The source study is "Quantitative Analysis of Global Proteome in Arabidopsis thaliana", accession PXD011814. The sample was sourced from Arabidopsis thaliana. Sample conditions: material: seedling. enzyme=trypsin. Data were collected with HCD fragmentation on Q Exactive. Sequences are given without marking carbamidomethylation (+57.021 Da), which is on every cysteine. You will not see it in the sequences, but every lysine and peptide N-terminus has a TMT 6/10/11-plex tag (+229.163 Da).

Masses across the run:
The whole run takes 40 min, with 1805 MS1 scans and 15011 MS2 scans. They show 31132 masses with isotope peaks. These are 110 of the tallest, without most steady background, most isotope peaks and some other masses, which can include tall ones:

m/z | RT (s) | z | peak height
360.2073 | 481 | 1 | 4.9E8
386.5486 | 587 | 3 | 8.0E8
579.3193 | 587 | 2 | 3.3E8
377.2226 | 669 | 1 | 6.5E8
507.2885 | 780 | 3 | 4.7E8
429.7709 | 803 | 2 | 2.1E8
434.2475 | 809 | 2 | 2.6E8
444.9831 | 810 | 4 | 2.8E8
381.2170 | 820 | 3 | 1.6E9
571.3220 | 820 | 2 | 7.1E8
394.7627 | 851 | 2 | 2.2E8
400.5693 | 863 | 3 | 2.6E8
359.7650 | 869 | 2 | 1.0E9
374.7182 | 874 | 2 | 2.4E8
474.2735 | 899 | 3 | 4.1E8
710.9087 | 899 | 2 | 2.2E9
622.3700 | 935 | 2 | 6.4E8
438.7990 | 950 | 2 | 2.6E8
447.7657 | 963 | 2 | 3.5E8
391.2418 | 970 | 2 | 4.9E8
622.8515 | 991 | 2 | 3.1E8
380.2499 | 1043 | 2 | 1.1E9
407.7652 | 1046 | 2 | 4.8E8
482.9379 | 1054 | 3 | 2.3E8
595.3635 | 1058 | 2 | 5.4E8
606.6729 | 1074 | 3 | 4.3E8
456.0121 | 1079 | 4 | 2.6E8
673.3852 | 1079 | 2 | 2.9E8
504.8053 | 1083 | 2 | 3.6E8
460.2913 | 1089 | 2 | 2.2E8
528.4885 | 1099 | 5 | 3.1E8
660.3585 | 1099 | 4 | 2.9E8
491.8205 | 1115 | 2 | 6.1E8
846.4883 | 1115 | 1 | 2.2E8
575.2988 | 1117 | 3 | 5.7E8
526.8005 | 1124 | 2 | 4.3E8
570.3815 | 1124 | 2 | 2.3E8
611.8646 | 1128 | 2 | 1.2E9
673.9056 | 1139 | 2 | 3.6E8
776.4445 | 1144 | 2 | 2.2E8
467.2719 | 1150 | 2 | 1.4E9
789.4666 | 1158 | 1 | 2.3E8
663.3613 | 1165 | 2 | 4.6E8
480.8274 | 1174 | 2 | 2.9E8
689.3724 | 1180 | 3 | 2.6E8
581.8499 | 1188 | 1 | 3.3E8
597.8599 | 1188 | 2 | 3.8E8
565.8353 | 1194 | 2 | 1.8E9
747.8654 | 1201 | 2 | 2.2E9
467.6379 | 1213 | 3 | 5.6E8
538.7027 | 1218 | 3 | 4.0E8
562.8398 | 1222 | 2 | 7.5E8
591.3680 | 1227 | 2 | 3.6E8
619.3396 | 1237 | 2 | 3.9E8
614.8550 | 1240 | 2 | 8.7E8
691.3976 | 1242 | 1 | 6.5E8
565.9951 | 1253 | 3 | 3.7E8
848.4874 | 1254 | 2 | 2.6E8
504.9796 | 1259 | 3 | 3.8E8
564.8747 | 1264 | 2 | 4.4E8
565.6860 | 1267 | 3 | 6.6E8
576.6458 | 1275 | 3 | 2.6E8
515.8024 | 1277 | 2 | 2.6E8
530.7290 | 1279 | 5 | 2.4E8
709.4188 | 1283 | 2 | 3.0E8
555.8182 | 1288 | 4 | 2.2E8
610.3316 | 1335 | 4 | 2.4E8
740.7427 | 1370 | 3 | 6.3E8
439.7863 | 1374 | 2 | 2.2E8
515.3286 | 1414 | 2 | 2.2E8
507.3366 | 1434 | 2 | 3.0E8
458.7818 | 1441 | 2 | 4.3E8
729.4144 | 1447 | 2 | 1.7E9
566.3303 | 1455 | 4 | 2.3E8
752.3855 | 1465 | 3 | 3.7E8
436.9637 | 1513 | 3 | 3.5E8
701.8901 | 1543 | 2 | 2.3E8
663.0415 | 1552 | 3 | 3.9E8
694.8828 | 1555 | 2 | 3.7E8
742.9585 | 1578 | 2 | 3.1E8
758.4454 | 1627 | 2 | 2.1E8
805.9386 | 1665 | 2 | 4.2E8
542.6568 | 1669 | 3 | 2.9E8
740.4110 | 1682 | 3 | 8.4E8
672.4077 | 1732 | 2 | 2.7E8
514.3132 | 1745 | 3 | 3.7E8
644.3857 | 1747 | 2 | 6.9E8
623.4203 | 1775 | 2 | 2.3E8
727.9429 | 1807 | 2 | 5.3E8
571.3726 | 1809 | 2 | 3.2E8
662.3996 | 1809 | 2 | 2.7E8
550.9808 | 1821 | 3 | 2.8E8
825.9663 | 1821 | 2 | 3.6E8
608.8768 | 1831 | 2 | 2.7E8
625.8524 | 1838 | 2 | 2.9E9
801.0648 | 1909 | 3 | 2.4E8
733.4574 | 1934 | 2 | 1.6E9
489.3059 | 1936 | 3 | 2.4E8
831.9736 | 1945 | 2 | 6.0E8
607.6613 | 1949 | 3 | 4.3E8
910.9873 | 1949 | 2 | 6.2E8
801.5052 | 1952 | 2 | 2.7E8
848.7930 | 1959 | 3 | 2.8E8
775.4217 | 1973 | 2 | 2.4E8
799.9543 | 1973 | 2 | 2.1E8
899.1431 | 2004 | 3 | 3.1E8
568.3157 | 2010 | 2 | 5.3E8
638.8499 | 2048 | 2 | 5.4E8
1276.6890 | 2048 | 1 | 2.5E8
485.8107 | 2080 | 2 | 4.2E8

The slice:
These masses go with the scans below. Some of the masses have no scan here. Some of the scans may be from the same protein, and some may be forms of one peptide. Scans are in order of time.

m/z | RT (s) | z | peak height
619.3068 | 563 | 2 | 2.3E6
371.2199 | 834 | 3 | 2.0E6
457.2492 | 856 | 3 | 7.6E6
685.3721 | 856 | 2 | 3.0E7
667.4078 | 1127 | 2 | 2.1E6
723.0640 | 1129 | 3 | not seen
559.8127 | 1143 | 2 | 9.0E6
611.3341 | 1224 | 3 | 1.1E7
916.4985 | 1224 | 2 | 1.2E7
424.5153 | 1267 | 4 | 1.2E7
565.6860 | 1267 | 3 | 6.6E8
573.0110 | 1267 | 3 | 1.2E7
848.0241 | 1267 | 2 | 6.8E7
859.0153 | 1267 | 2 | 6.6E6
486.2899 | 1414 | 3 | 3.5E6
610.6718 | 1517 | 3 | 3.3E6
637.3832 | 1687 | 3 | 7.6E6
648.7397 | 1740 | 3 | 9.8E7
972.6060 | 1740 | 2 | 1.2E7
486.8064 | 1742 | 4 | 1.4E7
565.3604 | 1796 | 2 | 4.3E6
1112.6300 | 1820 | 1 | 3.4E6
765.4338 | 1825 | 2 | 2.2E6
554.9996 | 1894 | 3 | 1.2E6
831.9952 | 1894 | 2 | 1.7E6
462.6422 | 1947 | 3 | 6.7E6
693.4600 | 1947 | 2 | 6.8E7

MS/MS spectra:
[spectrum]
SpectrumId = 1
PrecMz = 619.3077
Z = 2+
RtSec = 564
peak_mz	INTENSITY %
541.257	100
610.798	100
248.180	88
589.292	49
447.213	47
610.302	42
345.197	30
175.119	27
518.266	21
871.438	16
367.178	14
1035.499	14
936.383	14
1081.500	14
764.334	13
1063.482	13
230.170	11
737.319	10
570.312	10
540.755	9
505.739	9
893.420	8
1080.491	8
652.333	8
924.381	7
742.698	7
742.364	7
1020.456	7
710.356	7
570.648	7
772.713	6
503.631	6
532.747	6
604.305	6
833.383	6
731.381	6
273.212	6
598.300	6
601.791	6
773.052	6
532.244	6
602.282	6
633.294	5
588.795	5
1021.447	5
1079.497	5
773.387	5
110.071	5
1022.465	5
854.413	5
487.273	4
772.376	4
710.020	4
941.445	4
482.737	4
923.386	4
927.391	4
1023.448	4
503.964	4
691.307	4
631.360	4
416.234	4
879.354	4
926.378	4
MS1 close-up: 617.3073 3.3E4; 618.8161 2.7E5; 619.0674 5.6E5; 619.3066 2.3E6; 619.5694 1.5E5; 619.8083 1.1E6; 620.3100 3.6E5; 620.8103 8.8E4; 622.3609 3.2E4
Fragment annotation: no ion series assigned
Peptide: not identified

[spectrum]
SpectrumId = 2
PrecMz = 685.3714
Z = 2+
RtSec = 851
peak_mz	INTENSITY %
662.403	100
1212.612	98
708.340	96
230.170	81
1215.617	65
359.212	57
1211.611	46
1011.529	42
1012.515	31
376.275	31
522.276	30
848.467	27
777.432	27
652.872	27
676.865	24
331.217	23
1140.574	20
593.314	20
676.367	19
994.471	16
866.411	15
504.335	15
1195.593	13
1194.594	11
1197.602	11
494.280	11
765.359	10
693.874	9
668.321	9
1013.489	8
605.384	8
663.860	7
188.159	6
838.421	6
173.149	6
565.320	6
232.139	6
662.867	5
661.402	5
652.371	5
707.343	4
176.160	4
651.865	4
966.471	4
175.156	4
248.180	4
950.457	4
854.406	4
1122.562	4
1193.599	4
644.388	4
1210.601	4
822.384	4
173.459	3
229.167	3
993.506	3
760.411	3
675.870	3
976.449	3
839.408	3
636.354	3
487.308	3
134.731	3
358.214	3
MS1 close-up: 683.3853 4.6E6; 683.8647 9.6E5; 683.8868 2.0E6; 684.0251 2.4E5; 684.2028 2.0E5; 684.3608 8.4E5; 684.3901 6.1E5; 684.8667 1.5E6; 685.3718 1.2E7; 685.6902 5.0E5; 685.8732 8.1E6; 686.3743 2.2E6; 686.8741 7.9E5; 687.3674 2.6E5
Fragment annotation: y1 at 376.275; y2 at 504.335; y3 at 605.384; y4 at 662.403; y5 at 777.432; y6 at 848.467; y7 at 1011.529; b1 at 359.212; b2 at 522.276; b3 at 593.314; b4 at 708.340; b5 at 765.359; b6 at 866.411; b7 at 994.471; y2-NH3 at 487.308; y4-H2O at 644.388; y5-NH3 at 760.411; b7-H2O at 976.449; a1 at 331.217; a2 at 494.280; a3 at 565.320; a7 at 966.471; p-H2O^2+ at 676.367; p-NH3^2+ at 676.865; cleaved tag at 230.170
Peptide: EYADGTQK
Probability: 0.99

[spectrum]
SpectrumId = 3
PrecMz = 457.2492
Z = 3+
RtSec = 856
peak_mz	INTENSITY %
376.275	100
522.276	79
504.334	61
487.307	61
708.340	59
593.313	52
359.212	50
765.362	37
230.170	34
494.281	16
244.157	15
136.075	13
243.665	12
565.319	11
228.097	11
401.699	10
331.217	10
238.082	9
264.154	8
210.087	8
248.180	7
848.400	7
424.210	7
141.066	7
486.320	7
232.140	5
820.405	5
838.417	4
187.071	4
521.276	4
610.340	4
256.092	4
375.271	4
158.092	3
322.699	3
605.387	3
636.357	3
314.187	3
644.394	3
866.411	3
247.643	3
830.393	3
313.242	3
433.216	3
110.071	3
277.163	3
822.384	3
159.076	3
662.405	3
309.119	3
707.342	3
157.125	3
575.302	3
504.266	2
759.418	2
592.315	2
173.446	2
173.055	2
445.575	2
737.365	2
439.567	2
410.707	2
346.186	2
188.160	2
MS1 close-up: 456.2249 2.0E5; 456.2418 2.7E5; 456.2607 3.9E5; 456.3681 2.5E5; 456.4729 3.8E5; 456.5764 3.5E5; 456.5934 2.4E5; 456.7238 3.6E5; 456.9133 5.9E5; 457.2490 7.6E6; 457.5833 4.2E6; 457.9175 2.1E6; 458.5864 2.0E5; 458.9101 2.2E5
Same neutral mass as scan 2, in a different charge state and at about the same time. Recurring here: that scan's b3, b4, b5, b6, y1, y2, y3 and y4.
Fragment annotation: y1 at 376.275; y2 at 504.334; y3 at 605.387; y4 at 662.405; b1 at 359.212; b2 at 522.276; b3 at 593.313; b4 at 708.340; b5 at 765.362; b6 at 866.411; y2-H2O at 486.320; y2-NH3 at 487.307; y2-NH3^2+ at 244.157; y4-H2O at 644.394; y4-H2O^2+ at 322.699; y5-H2O at 759.418; b2-H2O at 504.266; b3-H2O at 575.302; b6-H2O at 848.400; a1 at 331.217; a2 at 494.281; a3 at 565.319; a5 at 737.365; a6 at 838.417; internal GT-H2O at 141.066; internal GT at 159.076; internal DG at 173.055; internal AD at 187.071; imm. Y at 136.075; cleaved tag at 230.170
Peptide: EYADGTQK
Probability: 0.99

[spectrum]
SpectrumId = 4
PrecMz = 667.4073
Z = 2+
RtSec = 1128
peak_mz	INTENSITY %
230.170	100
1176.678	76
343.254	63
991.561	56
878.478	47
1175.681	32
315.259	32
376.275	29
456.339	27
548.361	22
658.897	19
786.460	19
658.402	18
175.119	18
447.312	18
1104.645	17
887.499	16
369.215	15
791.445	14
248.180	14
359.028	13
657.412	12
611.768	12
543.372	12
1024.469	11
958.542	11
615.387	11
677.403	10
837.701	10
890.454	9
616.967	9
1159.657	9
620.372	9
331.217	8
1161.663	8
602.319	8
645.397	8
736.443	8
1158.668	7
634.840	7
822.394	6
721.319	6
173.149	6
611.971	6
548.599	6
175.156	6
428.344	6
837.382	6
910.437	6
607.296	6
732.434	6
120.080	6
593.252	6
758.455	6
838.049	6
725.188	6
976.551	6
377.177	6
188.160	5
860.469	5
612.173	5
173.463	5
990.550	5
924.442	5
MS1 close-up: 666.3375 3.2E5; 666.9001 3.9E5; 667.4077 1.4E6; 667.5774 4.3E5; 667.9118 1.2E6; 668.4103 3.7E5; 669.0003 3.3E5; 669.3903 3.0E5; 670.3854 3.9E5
Fragment annotation: y1 at 376.275; y2 at 447.312; y3 at 548.361; y4 at 677.403; y5 at 791.445; y6 at 878.478; y7 at 991.561; b1 at 343.254; b2 at 456.339; b3 at 543.372; b4 at 657.412; b5 at 786.460; b6 at 887.499; b7 at 958.542; y6-H2O at 860.469; a1 at 315.259; a2 at 428.344; a5 at 758.455; p-H2O^2+ at 658.402; p-NH3^2+ at 658.897; cleaved tag at 230.170
Peptide: IISNETAK
Probability: 0.99

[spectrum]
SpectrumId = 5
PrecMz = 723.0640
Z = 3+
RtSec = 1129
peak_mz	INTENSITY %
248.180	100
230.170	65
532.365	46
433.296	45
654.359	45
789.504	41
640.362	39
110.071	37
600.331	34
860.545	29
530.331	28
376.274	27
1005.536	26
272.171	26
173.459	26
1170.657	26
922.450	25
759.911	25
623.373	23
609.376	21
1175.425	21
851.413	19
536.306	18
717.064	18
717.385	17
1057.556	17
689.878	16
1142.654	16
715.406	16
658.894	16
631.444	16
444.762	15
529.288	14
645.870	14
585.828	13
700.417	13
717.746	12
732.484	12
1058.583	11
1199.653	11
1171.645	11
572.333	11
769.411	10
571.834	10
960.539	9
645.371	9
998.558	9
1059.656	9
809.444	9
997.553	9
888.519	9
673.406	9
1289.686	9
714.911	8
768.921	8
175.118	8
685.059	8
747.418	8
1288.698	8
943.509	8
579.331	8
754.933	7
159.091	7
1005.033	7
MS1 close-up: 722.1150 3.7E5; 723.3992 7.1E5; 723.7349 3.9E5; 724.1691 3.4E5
Fragment annotation: y1 at 376.274; y2 at 536.306; y5 at 851.413; y6 at 922.450; b6 at 1059.656; b6^2+ at 530.331; b7^2+ at 623.373; b8^2+ at 658.894; p-H2O^3+ at 717.064; p-NH3^3+ at 717.385; imm. W at 159.091; cleaved tag at 230.170
Peptide: KVSQTGWAEGECK
Probability: 0.90

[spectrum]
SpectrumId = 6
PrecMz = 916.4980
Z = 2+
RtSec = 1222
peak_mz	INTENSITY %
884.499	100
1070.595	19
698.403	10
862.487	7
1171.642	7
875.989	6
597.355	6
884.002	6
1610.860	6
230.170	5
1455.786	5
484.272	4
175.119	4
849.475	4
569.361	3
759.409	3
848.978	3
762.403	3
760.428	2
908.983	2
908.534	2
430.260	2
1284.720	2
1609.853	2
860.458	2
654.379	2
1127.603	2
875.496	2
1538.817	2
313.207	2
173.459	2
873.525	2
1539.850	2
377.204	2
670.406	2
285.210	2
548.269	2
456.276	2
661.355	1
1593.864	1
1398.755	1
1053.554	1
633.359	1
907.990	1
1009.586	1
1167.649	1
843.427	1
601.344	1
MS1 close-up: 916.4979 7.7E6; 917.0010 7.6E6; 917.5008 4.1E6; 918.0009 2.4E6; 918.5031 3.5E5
Fragment annotation: y1 at 175.119; y5 at 601.344; y7 at 759.409; y8 at 860.458; y10 at 1070.595; y11 at 1171.642; y12 at 1284.720; y13 at 1398.755; y14 at 1455.786; b1 at 377.204; b3 at 548.269; b4 at 661.355; b5 at 762.403; y8-NH3 at 843.427; y10-NH3 at 1053.554; b3-CH4SO at 484.272; b4-CH4SO at 597.355; b5-CH4SO at 698.403; b7-CH4SO at 908.534; b8-CH4SO at 1009.586; b10-CH4SO at 1167.649; a4 at 633.359; p-CH4SO^2+ at 884.499; p-NH3^2+ at 907.990; cleaved tag at 230.170
Peptide: M[Oxidation]GNITPLTGTQGQIR
Probability: 0.99

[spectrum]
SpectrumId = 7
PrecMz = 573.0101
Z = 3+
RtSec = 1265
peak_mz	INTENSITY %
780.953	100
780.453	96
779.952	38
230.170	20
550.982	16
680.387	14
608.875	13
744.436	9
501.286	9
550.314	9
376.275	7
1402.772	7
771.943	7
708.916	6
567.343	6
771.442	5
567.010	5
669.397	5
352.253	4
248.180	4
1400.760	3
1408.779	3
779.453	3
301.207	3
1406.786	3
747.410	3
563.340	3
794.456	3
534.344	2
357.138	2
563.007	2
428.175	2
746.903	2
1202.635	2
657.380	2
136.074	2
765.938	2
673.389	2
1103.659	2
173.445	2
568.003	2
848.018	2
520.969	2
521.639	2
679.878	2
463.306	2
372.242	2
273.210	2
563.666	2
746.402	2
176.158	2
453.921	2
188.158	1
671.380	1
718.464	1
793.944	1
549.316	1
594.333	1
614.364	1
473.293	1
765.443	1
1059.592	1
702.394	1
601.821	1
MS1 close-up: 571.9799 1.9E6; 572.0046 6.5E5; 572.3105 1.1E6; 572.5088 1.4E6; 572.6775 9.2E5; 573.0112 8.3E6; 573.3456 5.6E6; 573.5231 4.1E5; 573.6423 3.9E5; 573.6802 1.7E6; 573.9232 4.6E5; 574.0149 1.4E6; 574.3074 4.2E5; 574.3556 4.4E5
Fragment annotation: no ion series assigned
Peptide: unidentified

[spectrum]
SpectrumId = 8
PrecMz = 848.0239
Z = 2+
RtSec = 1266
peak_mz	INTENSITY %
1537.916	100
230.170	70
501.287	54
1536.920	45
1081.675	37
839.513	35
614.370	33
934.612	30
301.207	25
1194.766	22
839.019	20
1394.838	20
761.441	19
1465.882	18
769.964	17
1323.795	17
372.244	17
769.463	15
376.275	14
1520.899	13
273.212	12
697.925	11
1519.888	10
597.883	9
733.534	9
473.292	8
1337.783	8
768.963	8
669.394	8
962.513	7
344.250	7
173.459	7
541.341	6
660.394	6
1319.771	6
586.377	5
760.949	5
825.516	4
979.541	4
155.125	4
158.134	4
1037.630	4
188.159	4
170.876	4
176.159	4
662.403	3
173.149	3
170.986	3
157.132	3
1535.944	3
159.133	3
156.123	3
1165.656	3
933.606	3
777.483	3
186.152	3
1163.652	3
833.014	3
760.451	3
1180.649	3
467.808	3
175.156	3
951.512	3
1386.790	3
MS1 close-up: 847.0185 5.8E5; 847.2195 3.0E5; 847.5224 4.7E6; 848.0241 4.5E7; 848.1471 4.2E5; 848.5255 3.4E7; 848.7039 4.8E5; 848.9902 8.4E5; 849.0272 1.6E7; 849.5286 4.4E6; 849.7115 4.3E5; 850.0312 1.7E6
Fragment annotation: y1 at 376.275; y2 at 733.534; y4 at 934.612; y4^2+ at 467.808; y5 at 1081.675; y5^2+ at 541.341; y6 at 1194.766; y6^2+ at 597.883; y7 at 1323.795; y7^2+ at 662.403; y8 at 1394.838; y8^2+ at 697.925; b1 at 301.207; b2 at 372.244; b3 at 501.287; b4 at 614.370; b5 at 761.441; b7 at 962.513; b8 at 1319.771; b8^2+ at 660.394; a1 at 273.212; a2 at 344.250; a3 at 473.292; a4 at 586.377; p-H2O^2+ at 839.019; p-NH3^2+ at 839.513; cleaved tag at 230.170
Peptide: AAEIFSNKK
Probability: 0.99

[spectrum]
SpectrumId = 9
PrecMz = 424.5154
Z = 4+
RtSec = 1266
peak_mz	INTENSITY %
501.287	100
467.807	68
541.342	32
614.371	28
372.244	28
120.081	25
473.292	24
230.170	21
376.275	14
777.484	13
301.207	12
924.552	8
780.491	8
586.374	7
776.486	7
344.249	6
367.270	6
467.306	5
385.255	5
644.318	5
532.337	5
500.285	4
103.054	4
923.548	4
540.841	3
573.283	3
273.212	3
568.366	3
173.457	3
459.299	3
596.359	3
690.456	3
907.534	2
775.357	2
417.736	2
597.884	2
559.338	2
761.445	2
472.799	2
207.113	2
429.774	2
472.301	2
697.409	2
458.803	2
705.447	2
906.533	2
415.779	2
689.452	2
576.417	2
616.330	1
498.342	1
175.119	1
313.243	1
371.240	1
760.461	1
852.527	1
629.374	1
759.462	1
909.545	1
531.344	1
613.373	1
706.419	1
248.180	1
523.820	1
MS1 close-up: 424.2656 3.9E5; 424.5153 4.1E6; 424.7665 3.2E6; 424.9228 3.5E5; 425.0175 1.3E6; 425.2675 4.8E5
Same neutral mass as scan 8, in a different charge state and at about the same time. The peaks in common include that scan's b2, b3, b4, b5, y1, y4^2+, y5^2+ and y6^2+.
Fragment annotation: y1 at 376.275; y2^2+ at 367.270; y4^2+ at 467.807; y5^2+ at 541.342; y6^2+ at 597.884; b1 at 301.207; b2 at 372.244; b3 at 501.287; b4 at 614.371; b5 at 761.445; y3-NH3^2+ at 415.779; y4-H2O^2+ at 458.803; y4-NH3^2+ at 459.299; y5-H2O^2+ at 532.337; b4-H2O at 596.359; a1 at 273.212; a2 at 344.249; a3 at 473.292; a4 at 586.374; internal SNK at 559.338; imm. F at 120.081; cleaved tag at 230.170
Peptide: AAEIFSNKK
Probability: 0.99

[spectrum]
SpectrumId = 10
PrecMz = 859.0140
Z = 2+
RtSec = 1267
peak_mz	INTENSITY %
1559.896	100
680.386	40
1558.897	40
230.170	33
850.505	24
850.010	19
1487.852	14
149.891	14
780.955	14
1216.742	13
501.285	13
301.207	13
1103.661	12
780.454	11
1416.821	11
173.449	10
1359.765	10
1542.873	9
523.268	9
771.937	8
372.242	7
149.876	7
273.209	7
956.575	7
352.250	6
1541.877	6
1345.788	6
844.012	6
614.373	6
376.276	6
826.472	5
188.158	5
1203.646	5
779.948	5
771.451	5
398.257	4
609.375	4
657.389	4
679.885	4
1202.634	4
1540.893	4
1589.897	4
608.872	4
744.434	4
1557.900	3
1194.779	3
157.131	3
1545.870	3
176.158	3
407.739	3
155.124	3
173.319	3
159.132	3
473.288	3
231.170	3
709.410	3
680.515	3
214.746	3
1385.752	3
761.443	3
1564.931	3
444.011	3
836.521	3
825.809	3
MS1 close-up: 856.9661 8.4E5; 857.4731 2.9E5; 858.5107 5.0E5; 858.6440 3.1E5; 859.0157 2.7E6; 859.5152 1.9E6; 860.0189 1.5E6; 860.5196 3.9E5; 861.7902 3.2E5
Fragment annotation: no ion series assigned
Peptide: unidentified

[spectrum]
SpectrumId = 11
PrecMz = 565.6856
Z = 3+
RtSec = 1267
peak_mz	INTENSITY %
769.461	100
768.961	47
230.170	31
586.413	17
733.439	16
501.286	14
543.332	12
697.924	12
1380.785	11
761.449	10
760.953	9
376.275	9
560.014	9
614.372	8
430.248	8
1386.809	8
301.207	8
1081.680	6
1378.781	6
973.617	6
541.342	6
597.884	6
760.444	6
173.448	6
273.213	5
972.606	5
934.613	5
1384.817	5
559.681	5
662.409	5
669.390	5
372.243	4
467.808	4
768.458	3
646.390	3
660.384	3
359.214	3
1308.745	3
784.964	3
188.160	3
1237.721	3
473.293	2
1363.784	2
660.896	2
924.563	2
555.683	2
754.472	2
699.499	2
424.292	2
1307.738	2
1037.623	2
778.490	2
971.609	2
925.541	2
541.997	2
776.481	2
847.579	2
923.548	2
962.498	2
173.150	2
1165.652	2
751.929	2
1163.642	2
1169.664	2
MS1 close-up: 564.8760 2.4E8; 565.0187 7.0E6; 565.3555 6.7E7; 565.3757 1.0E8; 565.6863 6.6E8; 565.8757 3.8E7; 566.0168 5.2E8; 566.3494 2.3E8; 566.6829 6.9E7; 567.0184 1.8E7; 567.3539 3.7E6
The same neutral mass as scan 8, in a different charge state and at about the same time. The peaks in common include that scan's y1, y4, y4^2+, y5, y5^2+, y6^2+, y7^2+ and y8^2+.
Fragment annotation: y1 at 376.275; y3 at 847.579; y3^2+ at 424.292; y4 at 934.613; y4^2+ at 467.808; y5 at 1081.680; y5^2+ at 541.342; y6^2+ at 597.884; y7^2+ at 662.409; y8^2+ at 697.924; b1 at 301.207; b2 at 372.243; b3 at 501.286; b4 at 614.372; b5 at 761.449; b8^2+ at 660.384; a1 at 273.213; a3 at 473.293; p-H2O^3+ at 559.681; p-NH3^3+ at 560.014; cleaved tag at 230.170
Peptide: AAEIFSNKK
Probability: 0.99

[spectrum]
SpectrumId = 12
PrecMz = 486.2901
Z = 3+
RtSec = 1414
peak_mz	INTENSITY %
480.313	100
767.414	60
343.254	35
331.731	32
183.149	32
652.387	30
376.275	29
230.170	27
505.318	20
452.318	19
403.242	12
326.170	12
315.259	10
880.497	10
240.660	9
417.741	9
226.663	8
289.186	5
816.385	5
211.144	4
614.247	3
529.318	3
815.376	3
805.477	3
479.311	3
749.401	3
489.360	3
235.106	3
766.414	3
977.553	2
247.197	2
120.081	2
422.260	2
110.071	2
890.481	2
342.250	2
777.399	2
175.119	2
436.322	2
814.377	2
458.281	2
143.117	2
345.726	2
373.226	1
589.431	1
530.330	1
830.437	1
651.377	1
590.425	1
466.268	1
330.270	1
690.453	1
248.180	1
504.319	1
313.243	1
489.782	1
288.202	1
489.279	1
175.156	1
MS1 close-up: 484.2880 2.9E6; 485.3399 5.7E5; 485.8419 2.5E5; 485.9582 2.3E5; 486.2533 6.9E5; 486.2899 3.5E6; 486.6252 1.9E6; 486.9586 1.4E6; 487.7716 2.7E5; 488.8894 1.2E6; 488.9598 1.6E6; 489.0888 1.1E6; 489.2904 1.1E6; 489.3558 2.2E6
Fragment annotation: y1 at 376.275; y2 at 505.318; y3 at 652.387; y4 at 767.414; y5 at 880.497; y6 at 977.553; y6^2+ at 489.279; b1 at 343.254; b2 at 480.313; b2^2+ at 240.660; b3^2+ at 289.186; b4 at 690.453; b4^2+ at 345.726; b5 at 805.477; b5^2+ at 403.242; y4-H2O at 749.401; a1 at 315.259; a2 at 452.318; internal PI-CO at 183.149; internal PI at 211.144; internal PID at 326.170; imm. H at 110.071; imm. F at 120.081; cleaved tag at 230.170; y6^2+ isotope at 489.782
Peptide: LHPIDFEK
Probability: 0.99

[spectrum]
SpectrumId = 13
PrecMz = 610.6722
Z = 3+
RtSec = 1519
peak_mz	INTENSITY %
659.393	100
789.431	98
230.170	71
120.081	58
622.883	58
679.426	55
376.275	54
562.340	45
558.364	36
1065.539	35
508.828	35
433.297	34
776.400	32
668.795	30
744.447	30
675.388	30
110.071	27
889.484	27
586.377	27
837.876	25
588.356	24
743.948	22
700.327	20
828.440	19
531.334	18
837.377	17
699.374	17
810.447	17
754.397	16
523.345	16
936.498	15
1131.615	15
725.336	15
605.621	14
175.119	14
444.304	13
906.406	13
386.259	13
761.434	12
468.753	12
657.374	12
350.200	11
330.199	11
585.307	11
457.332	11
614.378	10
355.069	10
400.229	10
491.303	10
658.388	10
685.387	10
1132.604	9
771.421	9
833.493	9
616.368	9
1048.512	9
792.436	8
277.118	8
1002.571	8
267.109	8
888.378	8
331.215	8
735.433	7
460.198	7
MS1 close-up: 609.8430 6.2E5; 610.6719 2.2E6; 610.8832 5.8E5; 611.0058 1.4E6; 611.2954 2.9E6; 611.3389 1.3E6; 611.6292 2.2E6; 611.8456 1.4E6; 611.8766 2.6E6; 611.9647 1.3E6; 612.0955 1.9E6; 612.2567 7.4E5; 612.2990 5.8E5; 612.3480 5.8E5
Fragment annotation: y1 at 376.275; y2 at 433.297; y3 at 562.340; y4^2+ at 350.200; y5 at 828.440; b4 at 616.368; b5 at 776.400; b6 at 889.484; b7 at 1002.571; b8 at 1131.615; imm. H at 110.071; cleaved tag at 230.170
Peptide: MVVGCLIEHEGK
Probability: 0.99

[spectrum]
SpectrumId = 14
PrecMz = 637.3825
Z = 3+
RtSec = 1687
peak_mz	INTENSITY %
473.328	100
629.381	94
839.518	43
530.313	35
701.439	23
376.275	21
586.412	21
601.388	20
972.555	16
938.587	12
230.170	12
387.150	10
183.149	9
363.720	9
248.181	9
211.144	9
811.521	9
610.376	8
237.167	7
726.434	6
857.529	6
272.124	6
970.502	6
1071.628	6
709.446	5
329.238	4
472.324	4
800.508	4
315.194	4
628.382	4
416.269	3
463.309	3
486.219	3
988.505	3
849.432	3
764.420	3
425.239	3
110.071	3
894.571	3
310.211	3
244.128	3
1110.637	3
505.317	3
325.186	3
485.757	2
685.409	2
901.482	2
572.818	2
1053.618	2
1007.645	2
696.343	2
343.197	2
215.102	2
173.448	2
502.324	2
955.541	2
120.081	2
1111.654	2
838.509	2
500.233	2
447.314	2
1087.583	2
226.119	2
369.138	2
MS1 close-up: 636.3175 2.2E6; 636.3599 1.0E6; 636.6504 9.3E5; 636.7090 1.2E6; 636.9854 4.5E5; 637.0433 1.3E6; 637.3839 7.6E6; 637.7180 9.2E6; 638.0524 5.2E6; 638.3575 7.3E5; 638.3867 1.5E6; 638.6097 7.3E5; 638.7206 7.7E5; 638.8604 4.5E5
Fragment annotation: y1 at 376.275; y2 at 473.328; y2^2+ at 237.167; y3 at 586.412; y5 at 800.508; y6 at 857.529; y7 at 972.555; y6-H2O at 839.518; internal GDV at 272.124; internal VLP at 310.211; internal DGDV at 387.150; internal DVLP at 425.239; cleaved tag at 230.170
Peptide: YKTSDGDVLPK
Probability: 0.45

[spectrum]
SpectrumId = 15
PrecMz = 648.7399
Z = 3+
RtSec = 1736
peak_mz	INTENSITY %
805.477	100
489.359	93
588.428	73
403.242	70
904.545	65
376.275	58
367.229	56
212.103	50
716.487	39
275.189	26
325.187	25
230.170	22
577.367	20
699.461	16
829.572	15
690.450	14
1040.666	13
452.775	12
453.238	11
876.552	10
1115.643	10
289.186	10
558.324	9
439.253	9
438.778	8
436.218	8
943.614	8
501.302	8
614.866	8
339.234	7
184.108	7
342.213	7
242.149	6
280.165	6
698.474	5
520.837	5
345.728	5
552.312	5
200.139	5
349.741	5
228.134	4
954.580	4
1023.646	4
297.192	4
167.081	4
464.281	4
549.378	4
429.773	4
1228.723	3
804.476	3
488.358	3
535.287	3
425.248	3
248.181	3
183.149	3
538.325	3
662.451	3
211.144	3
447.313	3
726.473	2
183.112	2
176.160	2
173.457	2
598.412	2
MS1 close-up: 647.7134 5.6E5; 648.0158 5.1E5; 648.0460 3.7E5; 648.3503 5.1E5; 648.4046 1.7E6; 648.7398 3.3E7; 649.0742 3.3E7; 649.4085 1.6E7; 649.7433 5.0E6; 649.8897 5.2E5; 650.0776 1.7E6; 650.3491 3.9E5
Fragment annotation: y1 at 376.275; y2 at 489.359; y3 at 588.428; y4 at 716.487; y5 at 829.572; y6 at 943.614; y7 at 1040.666; y7^2+ at 520.837; b1 at 367.229; b2 at 464.281; b3 at 577.367; b3^2+ at 289.186; b4 at 690.450; b4^2+ at 345.728; b5 at 805.477; b5^2+ at 403.242; b6 at 904.545; b6^2+ at 452.775; b7^2+ at 501.302; b8 at 1115.643; b8^2+ at 558.324; b9 at 1228.723; b9^2+ at 614.866; y4-H2O at 698.474; y4-NH3 at 699.461; y7-NH3 at 1023.646; a1 at 339.234; a4 at 662.451; a6 at 876.552; internal PL-CO at 183.149; internal PN-CO at 184.108; internal NL-CO at 200.139; internal PL at 211.144; internal PN at 212.103; internal NL at 228.134; internal LQ at 242.149; internal PNL at 325.187; internal PLID at 439.253; internal PLIDV at 538.325; internal PNLQV at 552.312; cleaved tag at 230.170
Peptide: HPLIDVPNLQVIK
Probability: 0.99

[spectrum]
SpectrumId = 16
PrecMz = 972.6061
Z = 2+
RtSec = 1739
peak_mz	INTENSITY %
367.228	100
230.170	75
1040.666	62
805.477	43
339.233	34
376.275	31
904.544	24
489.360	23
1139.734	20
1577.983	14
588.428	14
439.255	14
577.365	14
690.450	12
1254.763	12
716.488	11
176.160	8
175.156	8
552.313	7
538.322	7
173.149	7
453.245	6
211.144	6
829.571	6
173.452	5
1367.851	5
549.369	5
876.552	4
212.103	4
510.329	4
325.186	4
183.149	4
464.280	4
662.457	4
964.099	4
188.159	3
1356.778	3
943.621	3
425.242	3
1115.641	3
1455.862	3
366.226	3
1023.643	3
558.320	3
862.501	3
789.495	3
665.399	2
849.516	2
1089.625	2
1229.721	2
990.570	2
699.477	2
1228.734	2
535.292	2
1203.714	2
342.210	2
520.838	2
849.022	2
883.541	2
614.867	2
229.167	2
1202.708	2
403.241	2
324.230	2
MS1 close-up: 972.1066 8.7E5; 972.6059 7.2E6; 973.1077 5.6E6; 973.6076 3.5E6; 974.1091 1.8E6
The same neutral mass as scan 15, at another charge and at about the same time. Shared peaks include scan 15's y1, y2, y3, y4, y5, y6, y7 and y7^2+.
Fragment annotation: y1 at 376.275; y2 at 489.360; y3 at 588.428; y4 at 716.488; y5 at 829.571; y6 at 943.621; y7 at 1040.666; y7^2+ at 520.838; y8 at 1139.734; y9 at 1254.763; y10 at 1367.851; y12 at 1577.983; y12^2+ at 789.495; b1 at 367.228; b2 at 464.280; b3 at 577.365; b4 at 690.450; b5 at 805.477; b6 at 904.544; b8 at 1115.641; b8^2+ at 558.320; b9 at 1228.734; b9^2+ at 614.867; b10 at 1356.778; b11 at 1455.862; y7-NH3 at 1023.643; a1 at 339.233; a3 at 549.369; a4 at 662.457; a6 at 876.552; p-NH3^2+ at 964.099; internal PL-CO at 183.149; internal PL at 211.144; internal PN at 212.103; internal PLI at 324.230; internal PNL at 325.186; internal IDVP at 425.242; internal PLID at 439.255; internal PNLQ at 453.245; internal PLIDV at 538.322; internal PNLQV at 552.313; internal PNLQVI at 665.399; cleaved tag at 230.170
Peptide: HPLIDVPNLQVIK
Probability: 0.99

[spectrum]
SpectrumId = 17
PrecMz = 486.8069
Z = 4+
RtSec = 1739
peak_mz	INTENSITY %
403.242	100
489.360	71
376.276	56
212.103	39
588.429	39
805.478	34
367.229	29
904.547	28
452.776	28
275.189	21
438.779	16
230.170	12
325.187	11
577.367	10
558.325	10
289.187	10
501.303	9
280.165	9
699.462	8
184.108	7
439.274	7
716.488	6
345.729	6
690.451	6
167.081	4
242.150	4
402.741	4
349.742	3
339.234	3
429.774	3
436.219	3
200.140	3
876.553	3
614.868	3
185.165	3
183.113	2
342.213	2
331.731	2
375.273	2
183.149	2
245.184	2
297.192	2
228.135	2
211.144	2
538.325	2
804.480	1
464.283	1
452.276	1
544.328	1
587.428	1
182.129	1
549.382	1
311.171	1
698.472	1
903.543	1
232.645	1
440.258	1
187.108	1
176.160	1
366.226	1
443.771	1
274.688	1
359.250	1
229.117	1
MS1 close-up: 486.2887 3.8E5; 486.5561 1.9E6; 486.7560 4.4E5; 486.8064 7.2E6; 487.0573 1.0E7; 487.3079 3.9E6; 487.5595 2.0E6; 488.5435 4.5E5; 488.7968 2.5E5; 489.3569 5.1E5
Same neutral mass as scan 15, in a different charge state and at about the same time. Shared peaks include that scan's b6^2+, b7^2+, b8^2+, b9^2+, y1, y2, y3 and y4.
Fragment annotation: y1 at 376.276; y2 at 489.360; y2^2+ at 245.184; y3 at 588.429; y4 at 716.488; b1 at 367.229; b2 at 464.283; b2^2+ at 232.645; b3 at 577.367; b3^2+ at 289.187; b4 at 690.451; b4^2+ at 345.729; b5 at 805.478; b5^2+ at 403.242; b6 at 904.547; b6^2+ at 452.776; b7^2+ at 501.303; b8^2+ at 558.325; b9^2+ at 614.868; y1-NH3 at 359.250; y4-H2O at 698.472; y4-NH3 at 699.462; b6-H2O^2+ at 443.771; a1 at 339.234; a6 at 876.553; internal PL-CO at 183.149; internal PN-CO at 184.108; internal NL-CO at 200.140; internal PL at 211.144; internal PN at 212.103; internal NL at 228.135; internal ID at 229.117; internal LQ at 242.150; internal VPN at 311.171; internal PNL at 325.187; internal PLIDV at 538.325; cleaved tag at 230.170
Peptide: HPLIDVPNLQVIK
Probability: 0.99

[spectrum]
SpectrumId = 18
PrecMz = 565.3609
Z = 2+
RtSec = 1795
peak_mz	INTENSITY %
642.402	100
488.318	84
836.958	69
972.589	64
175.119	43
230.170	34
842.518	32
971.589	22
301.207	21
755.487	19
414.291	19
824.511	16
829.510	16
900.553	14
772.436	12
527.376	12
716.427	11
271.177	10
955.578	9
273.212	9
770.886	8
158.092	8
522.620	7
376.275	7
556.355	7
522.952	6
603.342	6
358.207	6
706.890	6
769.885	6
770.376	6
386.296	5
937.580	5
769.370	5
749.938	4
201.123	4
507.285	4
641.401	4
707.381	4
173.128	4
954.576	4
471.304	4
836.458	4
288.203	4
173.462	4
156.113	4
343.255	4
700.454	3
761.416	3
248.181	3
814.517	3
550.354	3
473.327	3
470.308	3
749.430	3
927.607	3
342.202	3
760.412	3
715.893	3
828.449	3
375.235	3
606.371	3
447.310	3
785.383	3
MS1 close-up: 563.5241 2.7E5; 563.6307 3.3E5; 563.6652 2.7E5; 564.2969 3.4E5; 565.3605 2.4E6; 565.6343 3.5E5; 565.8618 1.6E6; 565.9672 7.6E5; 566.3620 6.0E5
Fragment annotation: y1 at 175.119; y2 at 288.203; y3 at 375.235; y4 at 488.318; y5 at 603.342; y6 at 716.427; y7 at 829.510; b1 at 301.207; b2 at 414.291; b3 at 527.376; b4 at 642.402; b5 at 755.487; b6 at 842.518; y1-NH3 at 158.092; y2-NH3 at 271.177; y3-NH3 at 358.207; y4-H2O at 470.308; b6-H2O at 824.511; a1 at 273.212; a2 at 386.296; a6 at 814.517; p-H2O^2+ at 556.355; internal LS-CO at 173.128; internal LS at 201.123; internal ILN[Deamidated] at 342.202; cleaved tag at 230.170
Peptide: AILN[Deamidated]LSLR
Probability: 0.99

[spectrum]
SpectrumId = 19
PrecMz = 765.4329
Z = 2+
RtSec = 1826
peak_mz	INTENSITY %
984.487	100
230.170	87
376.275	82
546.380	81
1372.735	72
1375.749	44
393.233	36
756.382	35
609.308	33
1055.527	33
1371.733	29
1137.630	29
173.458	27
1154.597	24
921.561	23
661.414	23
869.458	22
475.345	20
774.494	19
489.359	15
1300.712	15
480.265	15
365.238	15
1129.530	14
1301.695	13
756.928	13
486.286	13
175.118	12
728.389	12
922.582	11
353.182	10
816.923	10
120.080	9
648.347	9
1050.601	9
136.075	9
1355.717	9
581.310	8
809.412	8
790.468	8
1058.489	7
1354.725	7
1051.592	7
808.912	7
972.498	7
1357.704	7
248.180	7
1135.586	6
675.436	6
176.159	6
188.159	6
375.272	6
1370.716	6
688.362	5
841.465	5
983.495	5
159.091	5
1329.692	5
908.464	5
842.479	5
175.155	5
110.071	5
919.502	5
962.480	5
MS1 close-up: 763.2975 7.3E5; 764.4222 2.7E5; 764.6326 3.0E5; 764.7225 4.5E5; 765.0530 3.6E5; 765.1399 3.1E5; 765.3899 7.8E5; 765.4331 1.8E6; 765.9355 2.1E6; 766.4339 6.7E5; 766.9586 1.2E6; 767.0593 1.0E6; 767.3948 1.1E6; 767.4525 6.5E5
Fragment annotation: y1 at 376.275; y2 at 475.345; y3 at 546.380; y4 at 661.414; y5 at 774.494; y6 at 921.561; y7 at 1050.601; y8 at 1137.630; b1 at 393.233; b2 at 480.265; b3 at 609.308; b4 at 756.382; b5 at 869.458; b6 at 984.487; b7 at 1055.527; b8 at 1154.597; a1 at 365.238; a3 at 581.310; a5 at 841.465; p-NH3^2+ at 756.928; imm. F at 120.080; imm. Y at 136.075; cleaved tag at 230.170
Peptide: YSEFLN[Deamidated]AVK
Probability: 0.99

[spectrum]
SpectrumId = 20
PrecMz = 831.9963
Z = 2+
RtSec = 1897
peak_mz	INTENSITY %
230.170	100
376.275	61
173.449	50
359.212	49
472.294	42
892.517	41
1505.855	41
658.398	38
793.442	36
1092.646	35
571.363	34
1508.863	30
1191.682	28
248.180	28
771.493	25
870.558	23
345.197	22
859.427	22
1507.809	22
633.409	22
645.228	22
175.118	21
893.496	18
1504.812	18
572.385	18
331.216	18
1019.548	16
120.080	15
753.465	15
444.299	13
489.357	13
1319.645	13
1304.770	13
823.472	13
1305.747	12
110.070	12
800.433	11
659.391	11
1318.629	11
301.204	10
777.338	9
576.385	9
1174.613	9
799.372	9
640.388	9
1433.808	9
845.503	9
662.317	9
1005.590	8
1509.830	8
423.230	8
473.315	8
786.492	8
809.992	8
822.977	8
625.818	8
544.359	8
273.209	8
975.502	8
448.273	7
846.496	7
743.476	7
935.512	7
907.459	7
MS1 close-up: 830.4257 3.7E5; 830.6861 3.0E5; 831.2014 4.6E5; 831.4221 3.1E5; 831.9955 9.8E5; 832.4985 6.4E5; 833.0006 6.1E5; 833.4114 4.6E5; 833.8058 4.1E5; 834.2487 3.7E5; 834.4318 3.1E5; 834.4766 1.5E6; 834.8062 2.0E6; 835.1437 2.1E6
Fragment annotation: y1 at 376.275; y2 at 489.357; y3 at 576.385; y4 at 633.409; y5 at 793.442; y6 at 892.517; y7 at 1005.590; y8 at 1092.646; y9 at 1191.682; y10 at 1304.770; b1 at 359.212; b2 at 472.294; b3 at 571.363; b4 at 658.398; b5 at 771.493; b6 at 870.558; b9 at 1174.613; b4-H2O at 640.388; b5-H2O at 753.465; a1 at 331.216; a2 at 444.299; p-H2O^2+ at 822.977; p-NH3^2+ at 823.472; cleaved tag at 230.170
Peptide: EIVSIVCGSLK
Probability: 0.99

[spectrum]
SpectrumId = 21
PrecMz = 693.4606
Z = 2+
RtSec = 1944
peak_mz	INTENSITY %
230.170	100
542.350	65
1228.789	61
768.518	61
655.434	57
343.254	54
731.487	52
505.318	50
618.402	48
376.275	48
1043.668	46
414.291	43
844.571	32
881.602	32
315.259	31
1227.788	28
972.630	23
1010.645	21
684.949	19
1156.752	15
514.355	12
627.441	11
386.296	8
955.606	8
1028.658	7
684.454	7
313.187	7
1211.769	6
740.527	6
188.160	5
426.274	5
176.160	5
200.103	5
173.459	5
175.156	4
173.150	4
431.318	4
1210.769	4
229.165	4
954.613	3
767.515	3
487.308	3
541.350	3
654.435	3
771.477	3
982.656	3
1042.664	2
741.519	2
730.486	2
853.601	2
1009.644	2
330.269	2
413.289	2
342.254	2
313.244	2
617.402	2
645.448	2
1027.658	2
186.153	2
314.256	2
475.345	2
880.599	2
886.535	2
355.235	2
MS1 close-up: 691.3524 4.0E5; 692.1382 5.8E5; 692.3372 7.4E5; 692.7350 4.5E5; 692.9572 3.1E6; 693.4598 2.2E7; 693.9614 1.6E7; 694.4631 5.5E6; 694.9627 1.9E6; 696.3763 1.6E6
Fragment annotation: y1 at 376.275; y2 at 505.318; y3 at 618.402; y4 at 731.487; y5 at 844.571; y6 at 972.630; y7 at 1043.668; b1 at 343.254; b2 at 414.291; b3 at 542.350; b4 at 655.434; b5 at 768.518; b6 at 881.602; b7 at 1010.645; y2-H2O at 487.308; y6-H2O at 954.613; y6-NH3 at 955.606; a1 at 315.259; a2 at 386.296; a3 at 514.355; a4 at 627.441; a5 at 740.527; a7 at 982.656; p-H2O^2+ at 684.454; p-NH3^2+ at 684.949; internal AQ at 200.103; internal AQL at 313.187; internal QLL at 355.235; internal AQLL at 426.274; cleaved tag at 230.170
Peptide: LAQLLIEK
Probability: 0.80
Other candidates: IAQLIIEK - 0.20

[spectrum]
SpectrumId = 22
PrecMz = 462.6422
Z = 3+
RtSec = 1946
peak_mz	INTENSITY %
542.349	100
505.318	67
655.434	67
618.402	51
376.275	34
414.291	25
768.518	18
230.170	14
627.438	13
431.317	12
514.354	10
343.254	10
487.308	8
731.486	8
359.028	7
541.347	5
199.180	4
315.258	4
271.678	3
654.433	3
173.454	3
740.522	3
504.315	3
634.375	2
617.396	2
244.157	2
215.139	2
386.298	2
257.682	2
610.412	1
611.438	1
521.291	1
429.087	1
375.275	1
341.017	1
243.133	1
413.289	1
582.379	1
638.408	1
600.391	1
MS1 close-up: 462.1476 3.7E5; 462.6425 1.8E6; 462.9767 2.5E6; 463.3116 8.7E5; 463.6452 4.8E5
Fragment annotation: y1 at 376.275; y2 at 505.318; y3 at 618.402; y4 at 731.486; b1 at 343.254; b2 at 414.291; b3 at 542.349; b4 at 655.434; b5 at 768.518; y2-H2O at 487.308; y2-H2O^2+ at 244.157; y3-H2O at 600.391; b4-NH3 at 638.408; a1 at 315.258; a2 at 386.298; a3 at 514.354; a4 at 627.438; a5 at 740.522; internal IE-CO at 215.139; internal IE at 243.133; cleaved tag at 230.170
Peptide: LAQLLIEK
Probability: 0.80
Other candidates: IAQLIIEK - 0.20

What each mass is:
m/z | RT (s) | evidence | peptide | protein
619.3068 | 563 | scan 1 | no label | -
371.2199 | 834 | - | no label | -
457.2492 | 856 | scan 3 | EYADGTQK | PER32
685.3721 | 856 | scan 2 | EYADGTQK | PER32
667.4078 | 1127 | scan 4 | IISNETAK | At4g33500
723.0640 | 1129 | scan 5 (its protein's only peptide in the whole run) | KVSQTGWAEGECK | SH3P3 (rests on one peptide)
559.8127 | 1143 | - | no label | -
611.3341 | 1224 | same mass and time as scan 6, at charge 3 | M[Oxidation]GNITPLTGTQGQIR | PER32
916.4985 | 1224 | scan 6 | M[Oxidation]GNITPLTGTQGQIR | PER32
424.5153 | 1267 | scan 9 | AAEIFSNKK | GLN2
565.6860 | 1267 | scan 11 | AAEIFSNKK | GLN2
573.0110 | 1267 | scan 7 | no label | -
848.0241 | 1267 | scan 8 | AAEIFSNKK | GLN2
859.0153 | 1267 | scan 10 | no label | -
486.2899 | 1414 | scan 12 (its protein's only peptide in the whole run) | LHPIDFEK | HEME1 (rests on one peptide)
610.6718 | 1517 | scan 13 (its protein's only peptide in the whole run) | MVVGCLIEHEGK | NUDT23 (rests on one peptide)
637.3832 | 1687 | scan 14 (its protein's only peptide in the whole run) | YKTSDGDVLPK (only a guess) | RDL5, if the peptide is right (rests on one peptide)
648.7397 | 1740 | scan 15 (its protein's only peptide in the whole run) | HPLIDVPNLQVIK | RPS10A (or a close relative) (rests on one peptide)
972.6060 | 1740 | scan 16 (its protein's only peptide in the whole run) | HPLIDVPNLQVIK | RPS10A (or a close relative) (rests on one peptide)
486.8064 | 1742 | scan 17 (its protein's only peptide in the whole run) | HPLIDVPNLQVIK | RPS10A (or a close relative) (rests on one peptide)
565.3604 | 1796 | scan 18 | AILN[Deamidated]LSLR | GLN2
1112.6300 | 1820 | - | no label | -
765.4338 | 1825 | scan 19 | YSEFLN[Deamidated]AVK | FTSH1 (or a close relative)
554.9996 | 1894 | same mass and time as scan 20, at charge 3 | EIVSIVCGSLK | At4g33500
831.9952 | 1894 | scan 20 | EIVSIVCGSLK | At4g33500
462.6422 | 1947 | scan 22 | LAQLLIEK (I or L uncertain) | FTSH1 (or a close relative)
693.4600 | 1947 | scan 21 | LAQLLIEK (I or L uncertain) | FTSH1 (or a close relative)

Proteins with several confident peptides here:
- Scans 2, 3 and 6: 2 peptides of Peroxidase 32 (PER32, Q9LHB9). These scans cover residues 294-301 and 313-327 of its 352 residues.
- Scans 4 and 20: 2 peptides of Probable protein phosphatase 2C 62 (At4g33500, Q93V88). These scans cover residues 540-547 and 653-663 of its 724 residues.
- Scans 8, 9, 11 and 18: 2 peptides of Glutamine synthetase, chloroplastic/mitochondrial (GLN2, Q43127). These scans cover residues 168-176 and 327-334 of its 430 residues.
- Scans 19, 21 and 22: 2 peptides of ATP-dependent zinc metalloprotease FTSH 1, chloroplastic (FTSH1, Q39102). These scans cover residues 136-144 and 687-694 of its 716 residues. Each could also come from a close relative.